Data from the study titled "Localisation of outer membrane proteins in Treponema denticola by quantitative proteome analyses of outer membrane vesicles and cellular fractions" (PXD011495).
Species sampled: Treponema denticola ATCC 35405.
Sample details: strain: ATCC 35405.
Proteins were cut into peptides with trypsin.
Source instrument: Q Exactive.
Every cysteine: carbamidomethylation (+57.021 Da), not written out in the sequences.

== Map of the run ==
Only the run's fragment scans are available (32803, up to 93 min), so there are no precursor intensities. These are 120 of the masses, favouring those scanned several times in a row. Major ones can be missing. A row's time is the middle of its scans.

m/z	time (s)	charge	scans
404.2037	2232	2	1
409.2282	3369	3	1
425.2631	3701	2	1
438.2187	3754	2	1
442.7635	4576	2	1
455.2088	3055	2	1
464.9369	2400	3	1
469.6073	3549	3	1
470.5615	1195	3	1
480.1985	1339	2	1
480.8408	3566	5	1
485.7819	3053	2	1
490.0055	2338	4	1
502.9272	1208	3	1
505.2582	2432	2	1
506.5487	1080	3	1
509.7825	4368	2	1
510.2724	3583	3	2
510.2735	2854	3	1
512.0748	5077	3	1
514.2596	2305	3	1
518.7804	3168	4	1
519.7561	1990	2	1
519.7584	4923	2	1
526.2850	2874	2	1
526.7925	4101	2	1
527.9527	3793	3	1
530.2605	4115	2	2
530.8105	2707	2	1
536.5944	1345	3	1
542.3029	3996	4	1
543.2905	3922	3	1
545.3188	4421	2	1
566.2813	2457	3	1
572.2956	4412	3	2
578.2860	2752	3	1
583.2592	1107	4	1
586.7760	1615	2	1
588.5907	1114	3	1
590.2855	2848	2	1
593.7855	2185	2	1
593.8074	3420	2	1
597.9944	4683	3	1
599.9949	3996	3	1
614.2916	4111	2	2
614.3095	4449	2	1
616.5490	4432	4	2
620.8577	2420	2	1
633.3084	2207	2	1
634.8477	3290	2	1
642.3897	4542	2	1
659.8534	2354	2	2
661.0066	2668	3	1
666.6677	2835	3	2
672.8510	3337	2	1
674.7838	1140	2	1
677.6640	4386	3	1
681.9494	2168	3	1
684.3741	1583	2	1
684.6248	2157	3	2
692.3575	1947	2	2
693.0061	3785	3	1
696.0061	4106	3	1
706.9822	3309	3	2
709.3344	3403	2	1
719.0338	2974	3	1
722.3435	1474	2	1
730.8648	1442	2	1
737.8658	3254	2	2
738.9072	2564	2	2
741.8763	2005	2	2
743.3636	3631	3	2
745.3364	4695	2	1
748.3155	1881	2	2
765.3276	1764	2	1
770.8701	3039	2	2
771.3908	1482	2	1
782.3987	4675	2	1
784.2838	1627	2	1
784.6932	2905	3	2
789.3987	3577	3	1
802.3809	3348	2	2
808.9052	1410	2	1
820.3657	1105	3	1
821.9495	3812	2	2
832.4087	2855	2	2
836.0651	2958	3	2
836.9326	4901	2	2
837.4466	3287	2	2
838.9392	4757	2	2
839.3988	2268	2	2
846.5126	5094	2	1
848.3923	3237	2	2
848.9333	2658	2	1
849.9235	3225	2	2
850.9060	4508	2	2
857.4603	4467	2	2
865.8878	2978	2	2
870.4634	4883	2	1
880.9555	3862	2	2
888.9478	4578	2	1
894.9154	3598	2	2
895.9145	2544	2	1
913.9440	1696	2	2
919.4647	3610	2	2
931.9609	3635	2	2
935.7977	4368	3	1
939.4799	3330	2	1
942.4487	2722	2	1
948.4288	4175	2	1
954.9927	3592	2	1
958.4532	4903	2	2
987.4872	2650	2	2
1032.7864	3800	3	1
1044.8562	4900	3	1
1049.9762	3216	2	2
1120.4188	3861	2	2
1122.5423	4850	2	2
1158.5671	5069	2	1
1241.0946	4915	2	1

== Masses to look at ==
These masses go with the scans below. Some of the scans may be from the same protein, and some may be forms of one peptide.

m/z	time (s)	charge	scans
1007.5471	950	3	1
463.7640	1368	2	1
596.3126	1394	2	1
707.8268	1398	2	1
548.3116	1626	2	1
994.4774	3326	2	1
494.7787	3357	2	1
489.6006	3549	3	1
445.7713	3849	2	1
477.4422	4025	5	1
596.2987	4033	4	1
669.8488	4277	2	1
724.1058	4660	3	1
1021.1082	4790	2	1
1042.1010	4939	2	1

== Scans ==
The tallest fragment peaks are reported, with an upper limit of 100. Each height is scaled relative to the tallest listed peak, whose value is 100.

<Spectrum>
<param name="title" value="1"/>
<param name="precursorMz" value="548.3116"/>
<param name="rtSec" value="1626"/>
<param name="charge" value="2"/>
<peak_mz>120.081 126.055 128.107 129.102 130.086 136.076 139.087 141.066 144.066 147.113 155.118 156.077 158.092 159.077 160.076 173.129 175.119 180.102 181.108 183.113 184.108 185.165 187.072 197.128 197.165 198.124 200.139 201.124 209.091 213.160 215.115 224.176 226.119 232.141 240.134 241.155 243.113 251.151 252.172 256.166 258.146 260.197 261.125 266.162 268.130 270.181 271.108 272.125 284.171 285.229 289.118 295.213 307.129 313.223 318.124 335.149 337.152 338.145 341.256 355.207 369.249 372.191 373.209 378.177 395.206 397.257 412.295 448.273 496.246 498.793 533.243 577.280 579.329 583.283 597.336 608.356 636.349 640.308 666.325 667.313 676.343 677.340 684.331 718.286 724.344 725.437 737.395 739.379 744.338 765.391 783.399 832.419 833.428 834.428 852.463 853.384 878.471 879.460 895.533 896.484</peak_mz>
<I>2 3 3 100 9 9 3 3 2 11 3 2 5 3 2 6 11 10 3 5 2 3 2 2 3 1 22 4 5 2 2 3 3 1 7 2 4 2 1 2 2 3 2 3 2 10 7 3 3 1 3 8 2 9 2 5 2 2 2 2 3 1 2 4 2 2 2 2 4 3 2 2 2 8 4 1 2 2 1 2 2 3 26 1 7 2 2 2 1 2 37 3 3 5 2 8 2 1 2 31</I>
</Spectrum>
Peak identities: {"y1 +R": 175.119, "y2 +G": 232.141, "y3 +Y": 395.206, "y4 +T": 496.246, "y5 +S": 583.283, "y6 +T": 684.331, "y7 +V": 783.399, "y8 +I": 896.484, "b2 +AK": 200.139, "b3 +I": 313.223, "b4 +V": 412.295, "y1-17": 158.092, "y2-17": 215.115, "y3-17": 378.177, "y6-18": 666.325, "y7-18": 765.391, "y8-18": 878.471, "y8-17": 879.460, "b2-17": 183.113, "b3-18": 295.213, "a3": 285.229, "internal-KIV": 341.256, "imm. Y": 136.076}
Peptide call: AKIVTSTYGR
Confidence in the match: confident
Other candidates: none
Likely also present: VTGLKAEHLK (2+), giving y1 147.113, b2 201.124, b3 258.146, y2 260.197, y3 397.257, y5 597.336, y8 895.533

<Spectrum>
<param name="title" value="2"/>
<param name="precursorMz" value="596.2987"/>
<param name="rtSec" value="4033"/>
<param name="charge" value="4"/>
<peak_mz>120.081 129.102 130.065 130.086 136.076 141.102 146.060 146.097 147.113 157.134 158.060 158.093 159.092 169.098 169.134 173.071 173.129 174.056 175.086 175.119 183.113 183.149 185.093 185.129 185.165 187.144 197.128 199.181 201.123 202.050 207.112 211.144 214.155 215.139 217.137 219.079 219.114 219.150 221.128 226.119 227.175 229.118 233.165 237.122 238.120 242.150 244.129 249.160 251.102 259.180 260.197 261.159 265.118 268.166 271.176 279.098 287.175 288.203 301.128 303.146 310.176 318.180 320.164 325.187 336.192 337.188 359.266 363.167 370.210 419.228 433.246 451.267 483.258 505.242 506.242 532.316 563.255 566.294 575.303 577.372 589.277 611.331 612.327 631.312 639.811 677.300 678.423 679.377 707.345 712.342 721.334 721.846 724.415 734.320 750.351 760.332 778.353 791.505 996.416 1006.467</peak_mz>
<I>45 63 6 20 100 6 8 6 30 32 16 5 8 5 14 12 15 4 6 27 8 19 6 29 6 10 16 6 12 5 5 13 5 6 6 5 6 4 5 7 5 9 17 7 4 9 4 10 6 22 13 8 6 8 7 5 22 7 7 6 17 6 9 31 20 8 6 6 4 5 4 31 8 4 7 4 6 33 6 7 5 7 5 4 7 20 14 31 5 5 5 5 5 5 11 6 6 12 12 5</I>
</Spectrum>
Peak identities: {"y1 +R": 175.119, "y2 +I": 288.203, "y3 +Y": 451.267, "y4 +D": 566.294, "y5 +L": 679.377, "b2 +LD": 229.118, "b9(2+)": 589.277, "b10(2+) +T": 639.811, "b11(2+) +Y": 721.334, "y1-17": 158.093, "y2-17": 271.176, "b11-18(2+)": 712.342, "a2": 201.123, "imm. Y": 136.076}
Peptide call: LDKNDKYHYTYYVLDYIR
Confidence in the match: confident
Other candidates: none

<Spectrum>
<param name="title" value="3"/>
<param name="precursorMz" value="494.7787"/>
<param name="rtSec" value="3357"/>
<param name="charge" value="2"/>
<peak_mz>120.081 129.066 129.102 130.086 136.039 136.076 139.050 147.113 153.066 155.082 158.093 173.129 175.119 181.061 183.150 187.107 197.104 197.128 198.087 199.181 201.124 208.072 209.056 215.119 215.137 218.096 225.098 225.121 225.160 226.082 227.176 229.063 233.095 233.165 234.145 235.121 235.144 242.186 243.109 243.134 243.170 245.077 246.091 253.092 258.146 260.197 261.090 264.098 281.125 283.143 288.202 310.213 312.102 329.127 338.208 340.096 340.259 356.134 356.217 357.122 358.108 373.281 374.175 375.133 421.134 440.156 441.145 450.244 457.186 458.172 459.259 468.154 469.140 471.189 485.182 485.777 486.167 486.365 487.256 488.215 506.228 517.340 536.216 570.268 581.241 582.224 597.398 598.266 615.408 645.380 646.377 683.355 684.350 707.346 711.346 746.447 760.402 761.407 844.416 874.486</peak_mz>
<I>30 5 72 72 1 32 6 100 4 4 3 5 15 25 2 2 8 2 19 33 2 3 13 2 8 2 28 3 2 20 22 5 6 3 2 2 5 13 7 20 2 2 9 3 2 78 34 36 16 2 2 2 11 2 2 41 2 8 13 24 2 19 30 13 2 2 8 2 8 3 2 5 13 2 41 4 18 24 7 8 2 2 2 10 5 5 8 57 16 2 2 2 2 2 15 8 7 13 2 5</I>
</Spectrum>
Peak identities: {"y1 +K": 147.113, "y2 +L": 260.197, "y3 +I": 373.281, "y4 +L": 486.365, "y5 +E": 615.408, "y6 +M": 746.447, "b2 +QN": 243.109, "y1-18": 129.102, "y1-17": 130.086, "y2-18": 242.186, "y2-17": 243.170, "y5-18": 597.398, "b2-18": 225.098, "b2-17": 226.082, "b3-17": 357.122, "b4-18": 485.182, "b4-17": 486.167, "b5-18": 598.266, "b6-18": 711.346, "p-18(2+)": 485.777, "internal-LI-28": 199.181, "internal-EL-28": 215.137, "internal-NM-28": 218.096, "internal-LI": 227.176, "internal-ME-28": 233.095, "internal-EL": 243.134, "internal-NM": 246.091, "internal-ME": 261.090, "internal-ELI-18": 338.208, "internal-LIL": 340.259, "internal-ELI": 356.217, "internal-MEL": 374.175, "internal-NME": 375.133, "internal-MELI": 487.256, "internal-NMEL": 488.215}
Peptide call: QNMELILK
Confidence in the match: confident
Other candidates: none

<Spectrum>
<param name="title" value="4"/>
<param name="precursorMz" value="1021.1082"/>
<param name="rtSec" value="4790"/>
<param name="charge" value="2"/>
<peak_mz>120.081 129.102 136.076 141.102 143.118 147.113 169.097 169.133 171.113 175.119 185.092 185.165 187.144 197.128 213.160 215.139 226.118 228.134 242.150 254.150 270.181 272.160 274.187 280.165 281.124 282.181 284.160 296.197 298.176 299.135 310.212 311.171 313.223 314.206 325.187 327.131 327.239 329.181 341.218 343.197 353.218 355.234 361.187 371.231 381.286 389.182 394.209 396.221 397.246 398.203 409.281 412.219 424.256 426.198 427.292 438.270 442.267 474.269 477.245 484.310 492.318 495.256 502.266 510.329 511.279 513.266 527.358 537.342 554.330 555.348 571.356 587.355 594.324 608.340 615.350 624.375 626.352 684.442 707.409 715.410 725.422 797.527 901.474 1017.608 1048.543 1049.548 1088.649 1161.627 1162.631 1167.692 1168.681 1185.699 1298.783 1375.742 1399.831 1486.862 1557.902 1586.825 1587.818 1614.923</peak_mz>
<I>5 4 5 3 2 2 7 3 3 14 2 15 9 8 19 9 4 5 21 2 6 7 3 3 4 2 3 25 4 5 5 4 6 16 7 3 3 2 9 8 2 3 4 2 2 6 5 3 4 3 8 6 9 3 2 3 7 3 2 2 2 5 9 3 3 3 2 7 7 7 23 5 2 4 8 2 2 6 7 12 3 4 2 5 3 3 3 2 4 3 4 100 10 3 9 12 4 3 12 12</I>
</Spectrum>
Peak identities: {"y1 +R": 175.119, "y2 +V": 274.187, "y5 +PSI": 571.356, "y6 +L": 684.442, "y7 +L": 797.527, "y9 +GY": 1017.608, "y10 +A": 1088.649, "y11 +P": 1185.699, "y12 +I": 1298.783, "y13 +T": 1399.831, "y14 +S": 1486.862, "y15 +A": 1557.902, "y16 +G": 1614.923, "b2 +VI": 213.160, "b3 +T": 314.206, "b4 +I": 427.292, "b5 +G": 484.310, "b6 +A": 555.348, "y5-17": 554.330, "y11-18": 1167.692, "y11-17": 1168.681, "b3-18": 296.197, "b4-18": 409.281, "b6-18": 537.342, "b7-18": 624.375, "b8-18": 725.422, "a2": 185.165, "a6": 527.358, "internal-PA-28": 141.102, "internal-IG-28": 143.118, "internal-PA": 169.097, "internal-IG": 171.113, "internal-PS": 185.092, "internal-IT-28": 187.144, "internal-IT-18": 197.128, "internal-IT": 215.139, "internal-PAG": 226.118, "internal-IGA": 242.150, "internal-TIG-18": 254.150, "internal-TIG": 272.160, "internal-LPS-18": 280.165, "internal-IPA": 282.181, "internal-LPS": 298.176, "internal-IGAS": 329.181, "internal-TIGA": 343.197, "internal-PAGY": 389.182, "internal-PSIV": 397.246, "internal-PAGYL": 502.266, "internal-PAGYLL": 615.350, "imm. Y": 136.076}
Peptide call: VITIGASTIPAGYLLPSIVR
Confidence in the match: confident
Other candidates: none

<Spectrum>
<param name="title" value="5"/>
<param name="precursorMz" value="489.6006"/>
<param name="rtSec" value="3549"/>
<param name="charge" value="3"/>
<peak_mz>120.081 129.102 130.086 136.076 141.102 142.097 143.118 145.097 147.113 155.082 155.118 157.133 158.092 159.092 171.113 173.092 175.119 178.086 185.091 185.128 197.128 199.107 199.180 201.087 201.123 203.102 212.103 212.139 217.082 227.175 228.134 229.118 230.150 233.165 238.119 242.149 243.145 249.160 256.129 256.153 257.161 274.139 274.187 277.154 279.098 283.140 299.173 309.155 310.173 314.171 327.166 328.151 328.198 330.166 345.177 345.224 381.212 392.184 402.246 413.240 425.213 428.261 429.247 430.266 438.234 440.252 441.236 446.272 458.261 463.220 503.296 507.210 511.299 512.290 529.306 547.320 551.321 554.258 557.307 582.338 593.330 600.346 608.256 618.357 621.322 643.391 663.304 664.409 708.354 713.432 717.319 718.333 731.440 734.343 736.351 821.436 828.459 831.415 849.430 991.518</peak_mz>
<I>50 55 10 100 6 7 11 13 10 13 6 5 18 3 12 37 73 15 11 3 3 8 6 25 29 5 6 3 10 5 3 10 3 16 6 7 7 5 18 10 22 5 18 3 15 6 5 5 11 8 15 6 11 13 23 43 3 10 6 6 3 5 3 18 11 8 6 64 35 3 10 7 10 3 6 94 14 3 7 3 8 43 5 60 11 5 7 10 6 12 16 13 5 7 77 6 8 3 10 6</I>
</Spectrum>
Peak identities: {"y1 +R": 175.119, "y2 +V": 274.187, "y3 +A": 345.224, "y4 +T": 446.272, "y5 +T": 547.320, "y6 +A": 618.357, "y7 +I": 731.440, "b2 +KT": 230.150, "b3 +D": 345.177, "b3(2+)": 173.092, "b4 +I": 458.261, "b5 +Y": 621.322, "b6 +D": 736.351, "b7 +I": 849.430, "y1-17": 158.092, "y2-17": 257.161, "y3-17": 328.198, "y4-18": 428.261, "y4-17": 429.247, "y5-18": 529.306, "y6-18": 600.346, "y7-18": 713.432, "y8-18": 828.459, "y9-18": 991.518, "b2-18": 212.139, "b3-18": 327.166, "b3-17": 328.151, "b4-18": 440.252, "b4-17": 441.236, "b6-18": 718.333, "a4": 430.266, "a5": 593.330, "a6": 708.354, "a7": 821.436, "internal-AV-28": 143.118, "internal-IA-28": 157.133, "internal-AV": 171.113, "internal-TT-18": 185.091, "internal-IA": 185.128, "internal-DI-28": 201.123, "internal-TT": 203.102, "internal-TD": 217.082, "internal-DI": 229.118, "internal-IY-28": 249.160, "internal-ATT-18": 256.129, "internal-ATT": 274.139, "internal-IY": 277.154, "internal-YD": 279.098, "internal-TDI": 330.166, "internal-DIY": 392.184, "internal-YDIA": 463.220, "internal-DIYD": 507.210, "imm. Y": 136.076}
Peptide call: KTDIYDIATTAVR
Confidence in the match: confident
Other candidates: none

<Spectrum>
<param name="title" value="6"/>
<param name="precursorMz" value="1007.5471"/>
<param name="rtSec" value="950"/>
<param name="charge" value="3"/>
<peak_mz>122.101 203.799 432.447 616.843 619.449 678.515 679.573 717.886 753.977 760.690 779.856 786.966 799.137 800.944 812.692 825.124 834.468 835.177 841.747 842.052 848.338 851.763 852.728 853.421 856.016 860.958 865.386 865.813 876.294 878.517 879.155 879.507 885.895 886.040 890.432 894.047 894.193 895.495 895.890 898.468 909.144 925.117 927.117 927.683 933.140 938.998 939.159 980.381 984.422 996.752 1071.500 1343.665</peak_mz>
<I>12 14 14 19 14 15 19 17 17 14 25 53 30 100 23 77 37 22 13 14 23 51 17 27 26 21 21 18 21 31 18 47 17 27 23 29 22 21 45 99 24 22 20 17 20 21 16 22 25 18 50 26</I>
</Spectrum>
Peak identities: -
Peptide call: no reliable match

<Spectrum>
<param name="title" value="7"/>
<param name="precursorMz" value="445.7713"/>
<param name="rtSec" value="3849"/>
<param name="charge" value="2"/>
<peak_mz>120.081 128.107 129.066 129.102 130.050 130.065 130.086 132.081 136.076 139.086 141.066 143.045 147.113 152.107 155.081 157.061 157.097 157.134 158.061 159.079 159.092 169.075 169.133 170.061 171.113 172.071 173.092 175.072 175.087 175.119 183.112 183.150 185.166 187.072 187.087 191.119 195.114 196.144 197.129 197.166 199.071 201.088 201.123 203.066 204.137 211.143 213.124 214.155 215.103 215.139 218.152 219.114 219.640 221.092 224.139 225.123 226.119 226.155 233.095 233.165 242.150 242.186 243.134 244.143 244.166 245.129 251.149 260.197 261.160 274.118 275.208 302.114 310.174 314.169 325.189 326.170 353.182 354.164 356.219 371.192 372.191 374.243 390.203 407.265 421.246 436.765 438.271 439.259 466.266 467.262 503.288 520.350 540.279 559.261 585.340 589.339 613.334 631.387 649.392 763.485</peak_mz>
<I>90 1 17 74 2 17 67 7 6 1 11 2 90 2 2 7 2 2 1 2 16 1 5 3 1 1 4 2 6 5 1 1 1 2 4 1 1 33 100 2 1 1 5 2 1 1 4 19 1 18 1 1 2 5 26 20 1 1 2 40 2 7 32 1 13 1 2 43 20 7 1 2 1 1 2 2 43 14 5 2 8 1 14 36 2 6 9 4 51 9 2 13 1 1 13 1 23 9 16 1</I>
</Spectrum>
Peak identities: {"y1 +K": 147.113, "y2 +I": 260.197, "y3 +F": 407.265, "y4 +I": 520.350, "y5 +E": 649.392, "b2 +QL": 242.150, "b3 +E": 371.192, "y1-18": 129.102, "y1-17": 130.086, "y2-18": 242.186, "y5-18": 631.387, "b2-18": 224.139, "b2-17": 225.123, "b3-18": 353.182, "b3-17": 354.164, "b4-18": 466.266, "b5-18": 613.334, "a2": 214.155, "p-18(2+)": 436.765, "internal-LE-28": 215.139, "internal-IF-28": 233.165, "internal-LE": 243.134, "internal-IF": 261.160, "internal-LEI": 356.219, "internal-EIF-18": 372.191, "internal-IFI": 374.243, "internal-EIF": 390.203, "internal-LEIF": 503.288, "imm. F": 120.081}
Peptide call: QLEIFIK
Confidence in the match: confident
Other candidates: none

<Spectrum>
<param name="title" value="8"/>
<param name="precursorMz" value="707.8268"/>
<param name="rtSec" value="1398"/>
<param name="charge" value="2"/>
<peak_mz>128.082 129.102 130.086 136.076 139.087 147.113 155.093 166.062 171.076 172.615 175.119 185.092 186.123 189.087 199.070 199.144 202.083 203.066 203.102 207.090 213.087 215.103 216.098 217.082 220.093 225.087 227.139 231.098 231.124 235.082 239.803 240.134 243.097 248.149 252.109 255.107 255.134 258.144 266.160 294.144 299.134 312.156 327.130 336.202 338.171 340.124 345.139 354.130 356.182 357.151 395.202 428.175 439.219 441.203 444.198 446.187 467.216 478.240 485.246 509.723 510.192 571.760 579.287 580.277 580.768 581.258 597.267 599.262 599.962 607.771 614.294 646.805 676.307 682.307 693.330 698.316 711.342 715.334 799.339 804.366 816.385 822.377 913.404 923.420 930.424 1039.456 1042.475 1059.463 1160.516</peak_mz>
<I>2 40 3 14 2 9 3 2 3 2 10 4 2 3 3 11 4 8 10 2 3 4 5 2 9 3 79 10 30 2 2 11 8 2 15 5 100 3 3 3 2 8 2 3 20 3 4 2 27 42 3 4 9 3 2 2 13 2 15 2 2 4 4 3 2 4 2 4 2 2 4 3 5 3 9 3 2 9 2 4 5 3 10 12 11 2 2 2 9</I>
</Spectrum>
Peak identities: {"y2 +NS": 220.093, "y3 +H": 357.151, "y4 +K": 485.246, "y5 +E": 614.294, "y6 +T": 715.334, "y7 +T": 816.385, "y8 +N": 930.424, "y9 +E": 1059.463, "y10 +T": 1160.516, "y10(2+)": 580.768, "b2 +[+26.0157]-LD": 255.134, "b3 +T": 356.182, "b5 +EN": 599.262, "y2-18": 202.083, "y2-17": 203.066, "y3-17": 340.124, "y5-17": 597.267, "y6-17": 698.316, "y8-17": 913.404, "y10-18(2+)": 571.760, "b3-18": 338.171, "b4-18": 467.216, "b5-18": 581.258, "b6-18": 682.307, "a2": 227.139, "internal-TT-18": 185.092, "internal-DT-28": 189.087, "internal-DT-18": 199.070, "internal-TT": 203.102, "internal-TE-18": 213.087, "internal-NT": 216.098, "internal-DT": 217.082, "internal-TE": 231.098, "internal-EK-18": 240.134, "internal-HN": 252.109, "internal-EK": 258.144, "internal-KH": 266.160, "internal-TEN-18": 327.130, "internal-TEN": 345.139, "internal-EKH": 395.202, "internal-TENT": 446.187}
Peptide call: [+26.0157]-LDTENTTEKHNS
Confidence in the match: fairly confident
Other candidates: none

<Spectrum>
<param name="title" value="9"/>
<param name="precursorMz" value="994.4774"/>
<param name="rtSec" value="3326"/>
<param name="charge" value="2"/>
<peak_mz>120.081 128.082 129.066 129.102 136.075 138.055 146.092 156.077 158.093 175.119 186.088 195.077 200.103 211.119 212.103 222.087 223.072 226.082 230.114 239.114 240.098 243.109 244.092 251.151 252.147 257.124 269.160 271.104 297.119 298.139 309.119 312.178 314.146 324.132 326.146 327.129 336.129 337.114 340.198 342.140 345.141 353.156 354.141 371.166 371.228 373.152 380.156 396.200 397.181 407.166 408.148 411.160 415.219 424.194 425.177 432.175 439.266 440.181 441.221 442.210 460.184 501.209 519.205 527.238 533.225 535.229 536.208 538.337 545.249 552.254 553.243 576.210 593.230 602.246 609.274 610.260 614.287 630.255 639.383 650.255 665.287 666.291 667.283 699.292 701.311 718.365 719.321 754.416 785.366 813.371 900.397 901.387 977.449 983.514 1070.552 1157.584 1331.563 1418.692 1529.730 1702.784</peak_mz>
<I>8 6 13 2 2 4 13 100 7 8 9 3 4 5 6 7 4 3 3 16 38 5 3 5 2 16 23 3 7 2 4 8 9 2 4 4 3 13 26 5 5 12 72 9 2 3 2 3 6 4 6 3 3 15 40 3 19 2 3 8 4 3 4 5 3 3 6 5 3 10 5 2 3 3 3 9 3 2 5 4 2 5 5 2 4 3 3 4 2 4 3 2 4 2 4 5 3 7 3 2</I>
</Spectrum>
Peak identities: -
Peptide call: no confident match

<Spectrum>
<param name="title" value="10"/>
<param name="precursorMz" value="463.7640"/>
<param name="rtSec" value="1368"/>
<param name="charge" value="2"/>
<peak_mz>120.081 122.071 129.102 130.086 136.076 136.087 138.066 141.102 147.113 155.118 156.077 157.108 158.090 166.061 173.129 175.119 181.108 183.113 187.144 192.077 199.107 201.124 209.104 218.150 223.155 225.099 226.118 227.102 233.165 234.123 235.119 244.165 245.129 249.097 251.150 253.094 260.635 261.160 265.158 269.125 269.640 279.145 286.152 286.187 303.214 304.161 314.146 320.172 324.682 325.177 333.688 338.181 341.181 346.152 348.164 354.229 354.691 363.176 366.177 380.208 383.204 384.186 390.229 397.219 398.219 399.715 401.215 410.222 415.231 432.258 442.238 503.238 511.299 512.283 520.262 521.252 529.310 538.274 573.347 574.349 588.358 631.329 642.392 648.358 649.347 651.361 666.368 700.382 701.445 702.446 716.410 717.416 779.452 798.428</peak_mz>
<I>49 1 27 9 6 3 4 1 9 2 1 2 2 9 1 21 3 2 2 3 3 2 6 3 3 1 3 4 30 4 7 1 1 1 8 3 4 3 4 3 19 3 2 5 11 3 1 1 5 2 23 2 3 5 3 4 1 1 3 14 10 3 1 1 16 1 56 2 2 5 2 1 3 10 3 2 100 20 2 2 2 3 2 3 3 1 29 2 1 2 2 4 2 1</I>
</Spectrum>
Peak identities: {"y1 +K": 147.113, "y2 +R": 303.214, "y3 +E": 432.258, "y4 +P": 529.310, "y4(2+)": 265.158, "y5 +H": 666.368, "y5(2+)": 333.688, "y6 +I": 779.452, "y6(2+)": 390.229, "b2 +FI": 261.160, "b3 +H": 398.219, "y1-18": 129.102, "y1-17": 130.086, "y2-17": 286.187, "y3-17": 415.231, "y4-18": 511.299, "y4-17": 512.283, "y5-18": 648.358, "y5-17": 649.347, "y5-18(2+)": 324.682, "y5-17(2+)": 325.177, "b3-18": 380.208, "a2": 233.165, "internal-PE-28": 199.107, "internal-IH-28": 223.155, "internal-PE": 227.102, "internal-HP": 235.119, "internal-IH": 251.150, "internal-ER": 286.152, "internal-PER": 383.204, "internal-HPER": 520.262, "imm. F": 120.081}
Peptide call: FIHPERK
Confidence in the match: confident
Other candidates: none

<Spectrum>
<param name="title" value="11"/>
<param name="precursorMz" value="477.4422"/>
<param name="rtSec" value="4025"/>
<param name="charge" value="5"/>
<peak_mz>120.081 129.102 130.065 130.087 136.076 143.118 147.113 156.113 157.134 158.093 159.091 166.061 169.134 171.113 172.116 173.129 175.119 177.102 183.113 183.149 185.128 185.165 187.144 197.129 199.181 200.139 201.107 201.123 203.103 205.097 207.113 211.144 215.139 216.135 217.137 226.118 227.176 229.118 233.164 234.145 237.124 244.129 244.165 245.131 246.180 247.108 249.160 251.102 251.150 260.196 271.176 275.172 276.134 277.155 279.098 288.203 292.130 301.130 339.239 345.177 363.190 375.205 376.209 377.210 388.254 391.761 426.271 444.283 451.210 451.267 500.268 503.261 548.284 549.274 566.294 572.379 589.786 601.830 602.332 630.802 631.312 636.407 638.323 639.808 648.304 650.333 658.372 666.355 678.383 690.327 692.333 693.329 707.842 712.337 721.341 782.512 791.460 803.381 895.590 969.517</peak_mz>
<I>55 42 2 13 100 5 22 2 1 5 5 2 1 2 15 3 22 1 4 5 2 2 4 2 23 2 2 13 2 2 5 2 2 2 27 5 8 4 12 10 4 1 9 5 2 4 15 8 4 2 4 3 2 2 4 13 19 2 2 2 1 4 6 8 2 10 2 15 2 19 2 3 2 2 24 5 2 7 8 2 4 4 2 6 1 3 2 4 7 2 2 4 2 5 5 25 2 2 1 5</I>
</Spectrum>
Peak identities: {"y1 +R": 175.119, "y2 +I": 288.203, "y3 +Y": 451.267, "y4 +D": 566.294, "b2 +LD": 229.118, "b10(2+)": 639.808, "b11(2+) +Y": 721.341, "y1-17": 158.093, "y2-17": 271.176, "y4-18": 548.284, "b10-18(2+)": 630.802, "b11-18(2+)": 712.337, "a2": 201.123, "imm. Y": 136.076}
Peptide call: LDKNDKYHYTYYVLDYIR as its M+1 isotope
Confidence in the match: fairly confident
Other candidates: none

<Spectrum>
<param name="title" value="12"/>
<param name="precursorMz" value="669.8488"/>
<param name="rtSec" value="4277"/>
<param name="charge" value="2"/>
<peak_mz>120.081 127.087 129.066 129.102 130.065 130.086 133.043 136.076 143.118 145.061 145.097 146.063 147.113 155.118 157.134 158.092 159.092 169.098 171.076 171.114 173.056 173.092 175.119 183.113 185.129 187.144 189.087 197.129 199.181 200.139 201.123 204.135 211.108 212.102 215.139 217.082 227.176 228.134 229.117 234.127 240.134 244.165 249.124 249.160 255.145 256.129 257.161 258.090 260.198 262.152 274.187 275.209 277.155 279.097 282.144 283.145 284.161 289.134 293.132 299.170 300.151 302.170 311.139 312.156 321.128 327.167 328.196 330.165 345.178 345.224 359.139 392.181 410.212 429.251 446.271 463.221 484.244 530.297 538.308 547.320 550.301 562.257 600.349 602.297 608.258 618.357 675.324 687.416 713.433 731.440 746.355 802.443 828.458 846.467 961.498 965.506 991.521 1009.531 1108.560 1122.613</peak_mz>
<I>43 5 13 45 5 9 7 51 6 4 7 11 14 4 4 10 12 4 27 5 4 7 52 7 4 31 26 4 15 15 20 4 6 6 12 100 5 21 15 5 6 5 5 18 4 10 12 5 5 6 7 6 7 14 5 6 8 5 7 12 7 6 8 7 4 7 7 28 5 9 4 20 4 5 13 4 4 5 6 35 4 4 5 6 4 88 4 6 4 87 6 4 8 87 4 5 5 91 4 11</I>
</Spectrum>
Compared with scan 5, the neutral mass is about 128.10 Da lighter. Shared peaks include scan 5's y1, y2, y3, y4, y5, y6 and y7. Moved by the same mass: that scan's b3 to 217.082 (b2 here), b4 to 330.165 (b3 here), b6 to 608.258 (b5 here).
Peak identities: {"y1 +R": 175.119, "y2 +V": 274.187, "y3 +A": 345.224, "y4 +T": 446.271, "y5 +T": 547.320, "y6 +A": 618.357, "y7 +I": 731.440, "y8 +D": 846.467, "y9 +Y": 1009.531, "y10 +I": 1122.613, "b2 +TD": 217.082, "b3 +I": 330.165, "b5 +YD": 608.258, "y1-17": 158.092, "y2-17": 257.161, "y3-17": 328.196, "y5-17": 530.297, "y6-18": 600.349, "y7-18": 713.433, "y8-18": 828.458, "y9-18": 991.521, "b3-18": 312.156, "a2": 189.087, "a3": 302.170, "internal-AV-28": 143.118, "internal-AT-28": 145.097, "internal-IA-28": 157.134, "internal-AV": 171.114, "internal-AT": 173.092, "internal-IA": 185.129, "internal-DI-28": 201.123, "internal-DI": 229.117, "internal-IY-28": 249.160, "internal-IY": 277.155, "internal-YD": 279.097, "internal-ATTA": 345.178, "internal-DIY": 392.181, "internal-YDIA": 463.221, "imm. Y": 136.076}
Peptide call: TDIYDIATTAVR
Confidence in the match: confident
Other candidates: none

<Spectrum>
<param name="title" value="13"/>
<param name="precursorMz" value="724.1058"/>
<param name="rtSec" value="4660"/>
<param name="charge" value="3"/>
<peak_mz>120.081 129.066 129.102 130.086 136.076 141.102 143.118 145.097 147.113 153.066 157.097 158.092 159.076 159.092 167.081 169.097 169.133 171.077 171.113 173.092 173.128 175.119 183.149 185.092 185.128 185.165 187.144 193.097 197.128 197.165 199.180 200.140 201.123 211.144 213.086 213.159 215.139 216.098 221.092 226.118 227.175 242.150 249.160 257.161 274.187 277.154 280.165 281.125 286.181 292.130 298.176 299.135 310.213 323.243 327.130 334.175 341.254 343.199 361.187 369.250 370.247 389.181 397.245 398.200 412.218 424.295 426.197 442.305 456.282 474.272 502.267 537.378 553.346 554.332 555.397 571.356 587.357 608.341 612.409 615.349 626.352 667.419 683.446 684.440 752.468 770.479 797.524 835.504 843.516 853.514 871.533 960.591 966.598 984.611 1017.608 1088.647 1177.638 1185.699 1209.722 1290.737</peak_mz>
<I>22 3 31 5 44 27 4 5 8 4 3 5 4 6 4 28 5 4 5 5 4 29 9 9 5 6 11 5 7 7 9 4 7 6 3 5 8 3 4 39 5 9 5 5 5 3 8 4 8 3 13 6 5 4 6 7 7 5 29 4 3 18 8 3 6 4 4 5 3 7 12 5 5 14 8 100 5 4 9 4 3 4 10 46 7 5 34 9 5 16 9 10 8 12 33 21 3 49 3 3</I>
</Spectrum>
Peak identities: {"y1 +R": 175.119, "y2 +V": 274.187, "y5 +PSI": 571.356, "y5(2+)": 286.181, "y6 +L": 684.440, "y7 +L": 797.524, "y8 +Y": 960.591, "y9 +G": 1017.608, "y10 +A": 1088.647, "y11 +P": 1185.699, "b3 +KVI": 341.254, "b4 +T": 442.305, "b6 +IG": 612.409, "b7 +A": 683.446, "b8 +S": 770.479, "b9 +T": 871.533, "b10 +I": 984.611, "b13 +PAG": 1209.722, "y1-17": 158.092, "y2-17": 257.161, "y3-17": 370.247, "y5-18": 553.346, "y5-17": 554.332, "y6-17": 667.419, "b2-17": 211.144, "b3-18": 323.243, "b4-18": 424.295, "b5-18": 537.378, "b8-18": 752.468, "b9-18": 853.514, "b10-18": 966.598, "internal-GA": 129.066, "internal-PA-28": 141.102, "internal-IG-28": 143.118, "internal-PS-28": 157.097, "internal-AS": 159.076, "internal-PS-18": 167.081, "internal-PA": 169.097, "internal-IG": 171.113, "internal-SI-28": 173.128, "internal-PS": 185.092, "internal-VI-28": 185.165, "internal-IT-28": 187.144, "internal-GY-28": 193.097, "internal-IT-18": 197.128, "internal-LL-28": 199.180, "internal-SI": 201.123, "internal-VI": 213.159, "internal-IT": 215.139, "internal-GAS": 216.098, "internal-GY": 221.092, "internal-PAG": 226.118, "internal-LL": 227.175, "internal-IGA": 242.150, "internal-YL-28": 249.160, "internal-YL": 277.154, "internal-LPS-18": 280.165, "internal-AGY": 292.130, "internal-LPS": 298.176, "internal-GYL": 334.175, "internal-TIGA": 343.199, "internal-PAGY": 389.181, "internal-PSIV": 397.245, "internal-PAGYL": 502.267, "internal-PAGYLL": 615.349, "imm. Y": 136.076}
Peptide call: KVITIGASTIPAGYLLPSIVR as its M+1 isotope
Confidence in the match: confident
Other candidates: none

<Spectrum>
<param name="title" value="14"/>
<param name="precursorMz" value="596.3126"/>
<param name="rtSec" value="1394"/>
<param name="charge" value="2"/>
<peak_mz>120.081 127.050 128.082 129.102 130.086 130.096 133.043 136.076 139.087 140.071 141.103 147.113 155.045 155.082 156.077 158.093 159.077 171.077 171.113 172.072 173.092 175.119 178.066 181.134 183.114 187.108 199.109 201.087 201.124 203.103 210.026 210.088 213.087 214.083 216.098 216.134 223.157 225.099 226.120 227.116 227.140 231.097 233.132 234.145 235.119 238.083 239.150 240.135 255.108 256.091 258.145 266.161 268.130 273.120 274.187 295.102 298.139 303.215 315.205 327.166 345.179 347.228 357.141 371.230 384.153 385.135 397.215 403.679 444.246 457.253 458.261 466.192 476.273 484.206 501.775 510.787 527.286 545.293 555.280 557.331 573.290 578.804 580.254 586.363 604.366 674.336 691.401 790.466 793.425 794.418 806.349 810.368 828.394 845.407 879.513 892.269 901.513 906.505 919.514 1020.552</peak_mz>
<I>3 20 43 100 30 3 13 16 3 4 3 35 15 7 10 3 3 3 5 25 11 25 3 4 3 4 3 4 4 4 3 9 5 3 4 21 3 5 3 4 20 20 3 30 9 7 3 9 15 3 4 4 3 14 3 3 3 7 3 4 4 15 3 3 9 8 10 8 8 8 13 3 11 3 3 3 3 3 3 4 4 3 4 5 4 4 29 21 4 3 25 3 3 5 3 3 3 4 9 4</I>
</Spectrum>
Peak identities: {"y1 +K": 147.113, "y2 +S": 234.145, "y3 +I": 347.228, "y4 +E": 476.273, "y5 +K": 604.366, "y6 +S": 691.401, "y7 +V": 790.466, "y8 +E": 919.514, "y9 +T": 1020.552, "y9(2+)": 510.787, "b2 +GN": 172.072, "b3 +T": 273.120, "b8": 845.407, "y1-18": 129.102, "y1-17": 130.086, "y2-18": 216.134, "y4-18": 458.261, "y5-18": 586.363, "y8-18": 901.513, "y9-18(2+)": 501.775, "b2-17": 155.045, "b3-18": 255.108, "b3-17": 256.091, "b4-18": 384.153, "b4-17": 385.135, "b5-17": 484.206, "internal-VSK": 315.205, "internal-SKE-18": 327.166, "internal-SKE": 345.179, "internal-KEI": 371.230, "internal-EVSK": 444.246}
Peptide call: GNTEVSKEISK
Confidence in the match: confident
Other candidates: none

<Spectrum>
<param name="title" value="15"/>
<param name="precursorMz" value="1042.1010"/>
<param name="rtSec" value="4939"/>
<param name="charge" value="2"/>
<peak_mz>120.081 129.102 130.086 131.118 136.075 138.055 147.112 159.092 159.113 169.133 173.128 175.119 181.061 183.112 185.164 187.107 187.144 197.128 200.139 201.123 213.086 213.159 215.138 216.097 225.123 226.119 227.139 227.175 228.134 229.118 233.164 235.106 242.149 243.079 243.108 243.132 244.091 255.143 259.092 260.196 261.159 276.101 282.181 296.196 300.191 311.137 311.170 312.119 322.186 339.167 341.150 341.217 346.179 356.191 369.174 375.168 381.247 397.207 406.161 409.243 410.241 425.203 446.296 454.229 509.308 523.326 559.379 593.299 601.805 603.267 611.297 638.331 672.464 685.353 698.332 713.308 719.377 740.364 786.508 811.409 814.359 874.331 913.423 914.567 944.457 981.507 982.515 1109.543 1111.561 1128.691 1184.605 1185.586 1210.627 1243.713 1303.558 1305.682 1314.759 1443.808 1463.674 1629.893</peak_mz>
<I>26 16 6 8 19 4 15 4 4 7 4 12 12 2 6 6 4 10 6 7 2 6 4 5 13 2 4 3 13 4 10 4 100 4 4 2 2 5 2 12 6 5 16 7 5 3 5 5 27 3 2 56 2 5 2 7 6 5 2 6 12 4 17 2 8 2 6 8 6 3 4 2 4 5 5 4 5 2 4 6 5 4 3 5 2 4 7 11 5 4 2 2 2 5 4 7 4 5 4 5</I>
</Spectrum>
Peak identities: {"y1 +K": 147.112, "y2 +L": 260.196, "y4 +SV": 446.296, "y5 +I": 559.379, "y6 +L": 672.464, "y7 +N": 786.508, "y8 +Q": 914.567, "y10 +TI": 1128.691, "y11 +D": 1243.713, "y12 +A": 1314.759, "y13 +E": 1443.808, "y15 +SV": 1629.893, "b2 +IQ": 242.149, "b3 +V": 341.217, "y1-18": 129.102, "y1-17": 130.086, "b2-17": 225.123, "b5-18": 523.326, "internal-VIS-18": 282.181, "internal-VIS": 300.191, "internal-IQN": 356.191}
Peptide call: IQVISVEADTIQNLISVLK
Confidence in the match: confident
Other candidates: none

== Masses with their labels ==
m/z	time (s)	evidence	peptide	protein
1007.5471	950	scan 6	no label	-
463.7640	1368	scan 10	FIHPERK	Transcriptional regulator, LysR family (Q73QP3)
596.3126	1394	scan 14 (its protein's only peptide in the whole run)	GNTEVSKEISK	Methyl-accepting chemotaxis protein (Q73MX0) (rests on one peptide)
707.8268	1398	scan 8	[+26.0157]-LDTENTTEKHNS	Uncharacterized protein (Q73MC3)
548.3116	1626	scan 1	AKIVTSTYGR	Uncharacterized protein (Q73MC3)
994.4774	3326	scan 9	no label	-
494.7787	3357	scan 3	QNMELILK	Transcriptional regulator, LysR family (Q73QP3)
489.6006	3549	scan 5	KTDIYDIATTAVR	Uncharacterized protein (Q73MC3)
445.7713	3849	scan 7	QLEIFIK	Transcriptional regulator, LysR family (Q73QP3)
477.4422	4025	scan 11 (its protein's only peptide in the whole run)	LDKNDKYHYTYYVLDYIR as its M+1 isotope	Lipoprotein (Q73QM4) (rests on one peptide)
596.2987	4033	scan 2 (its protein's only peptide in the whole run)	LDKNDKYHYTYYVLDYIR	Lipoprotein (Q73QM4) (rests on one peptide)
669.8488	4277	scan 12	TDIYDIATTAVR	Uncharacterized protein (Q73MC3)
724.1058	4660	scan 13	KVITIGASTIPAGYLLPSIVR as its M+1 isotope	Transcriptional regulator, LysR family (Q73QP3)
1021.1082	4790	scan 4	VITIGASTIPAGYLLPSIVR	Transcriptional regulator, LysR family (Q73QP3)
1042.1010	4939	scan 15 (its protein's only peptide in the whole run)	IQVISVEADTIQNLISVLK	Uncharacterized protein (Q73LB0) (rests on one peptide)

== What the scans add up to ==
- Scans 1, 5, 8 and 12: 4 peptides of Uncharacterized protein (TDE_1586, Q73MC3). These scans cover residues 77-99 and 149-160 of its 160 residues.
- Scans 3, 4, 7, 10 and 13: 5 peptides of Transcriptional regulator, LysR family (TDE_0400, Q73QP3). These scans cover residues 5-11, 82-108 and 201-208 of its 306 residues.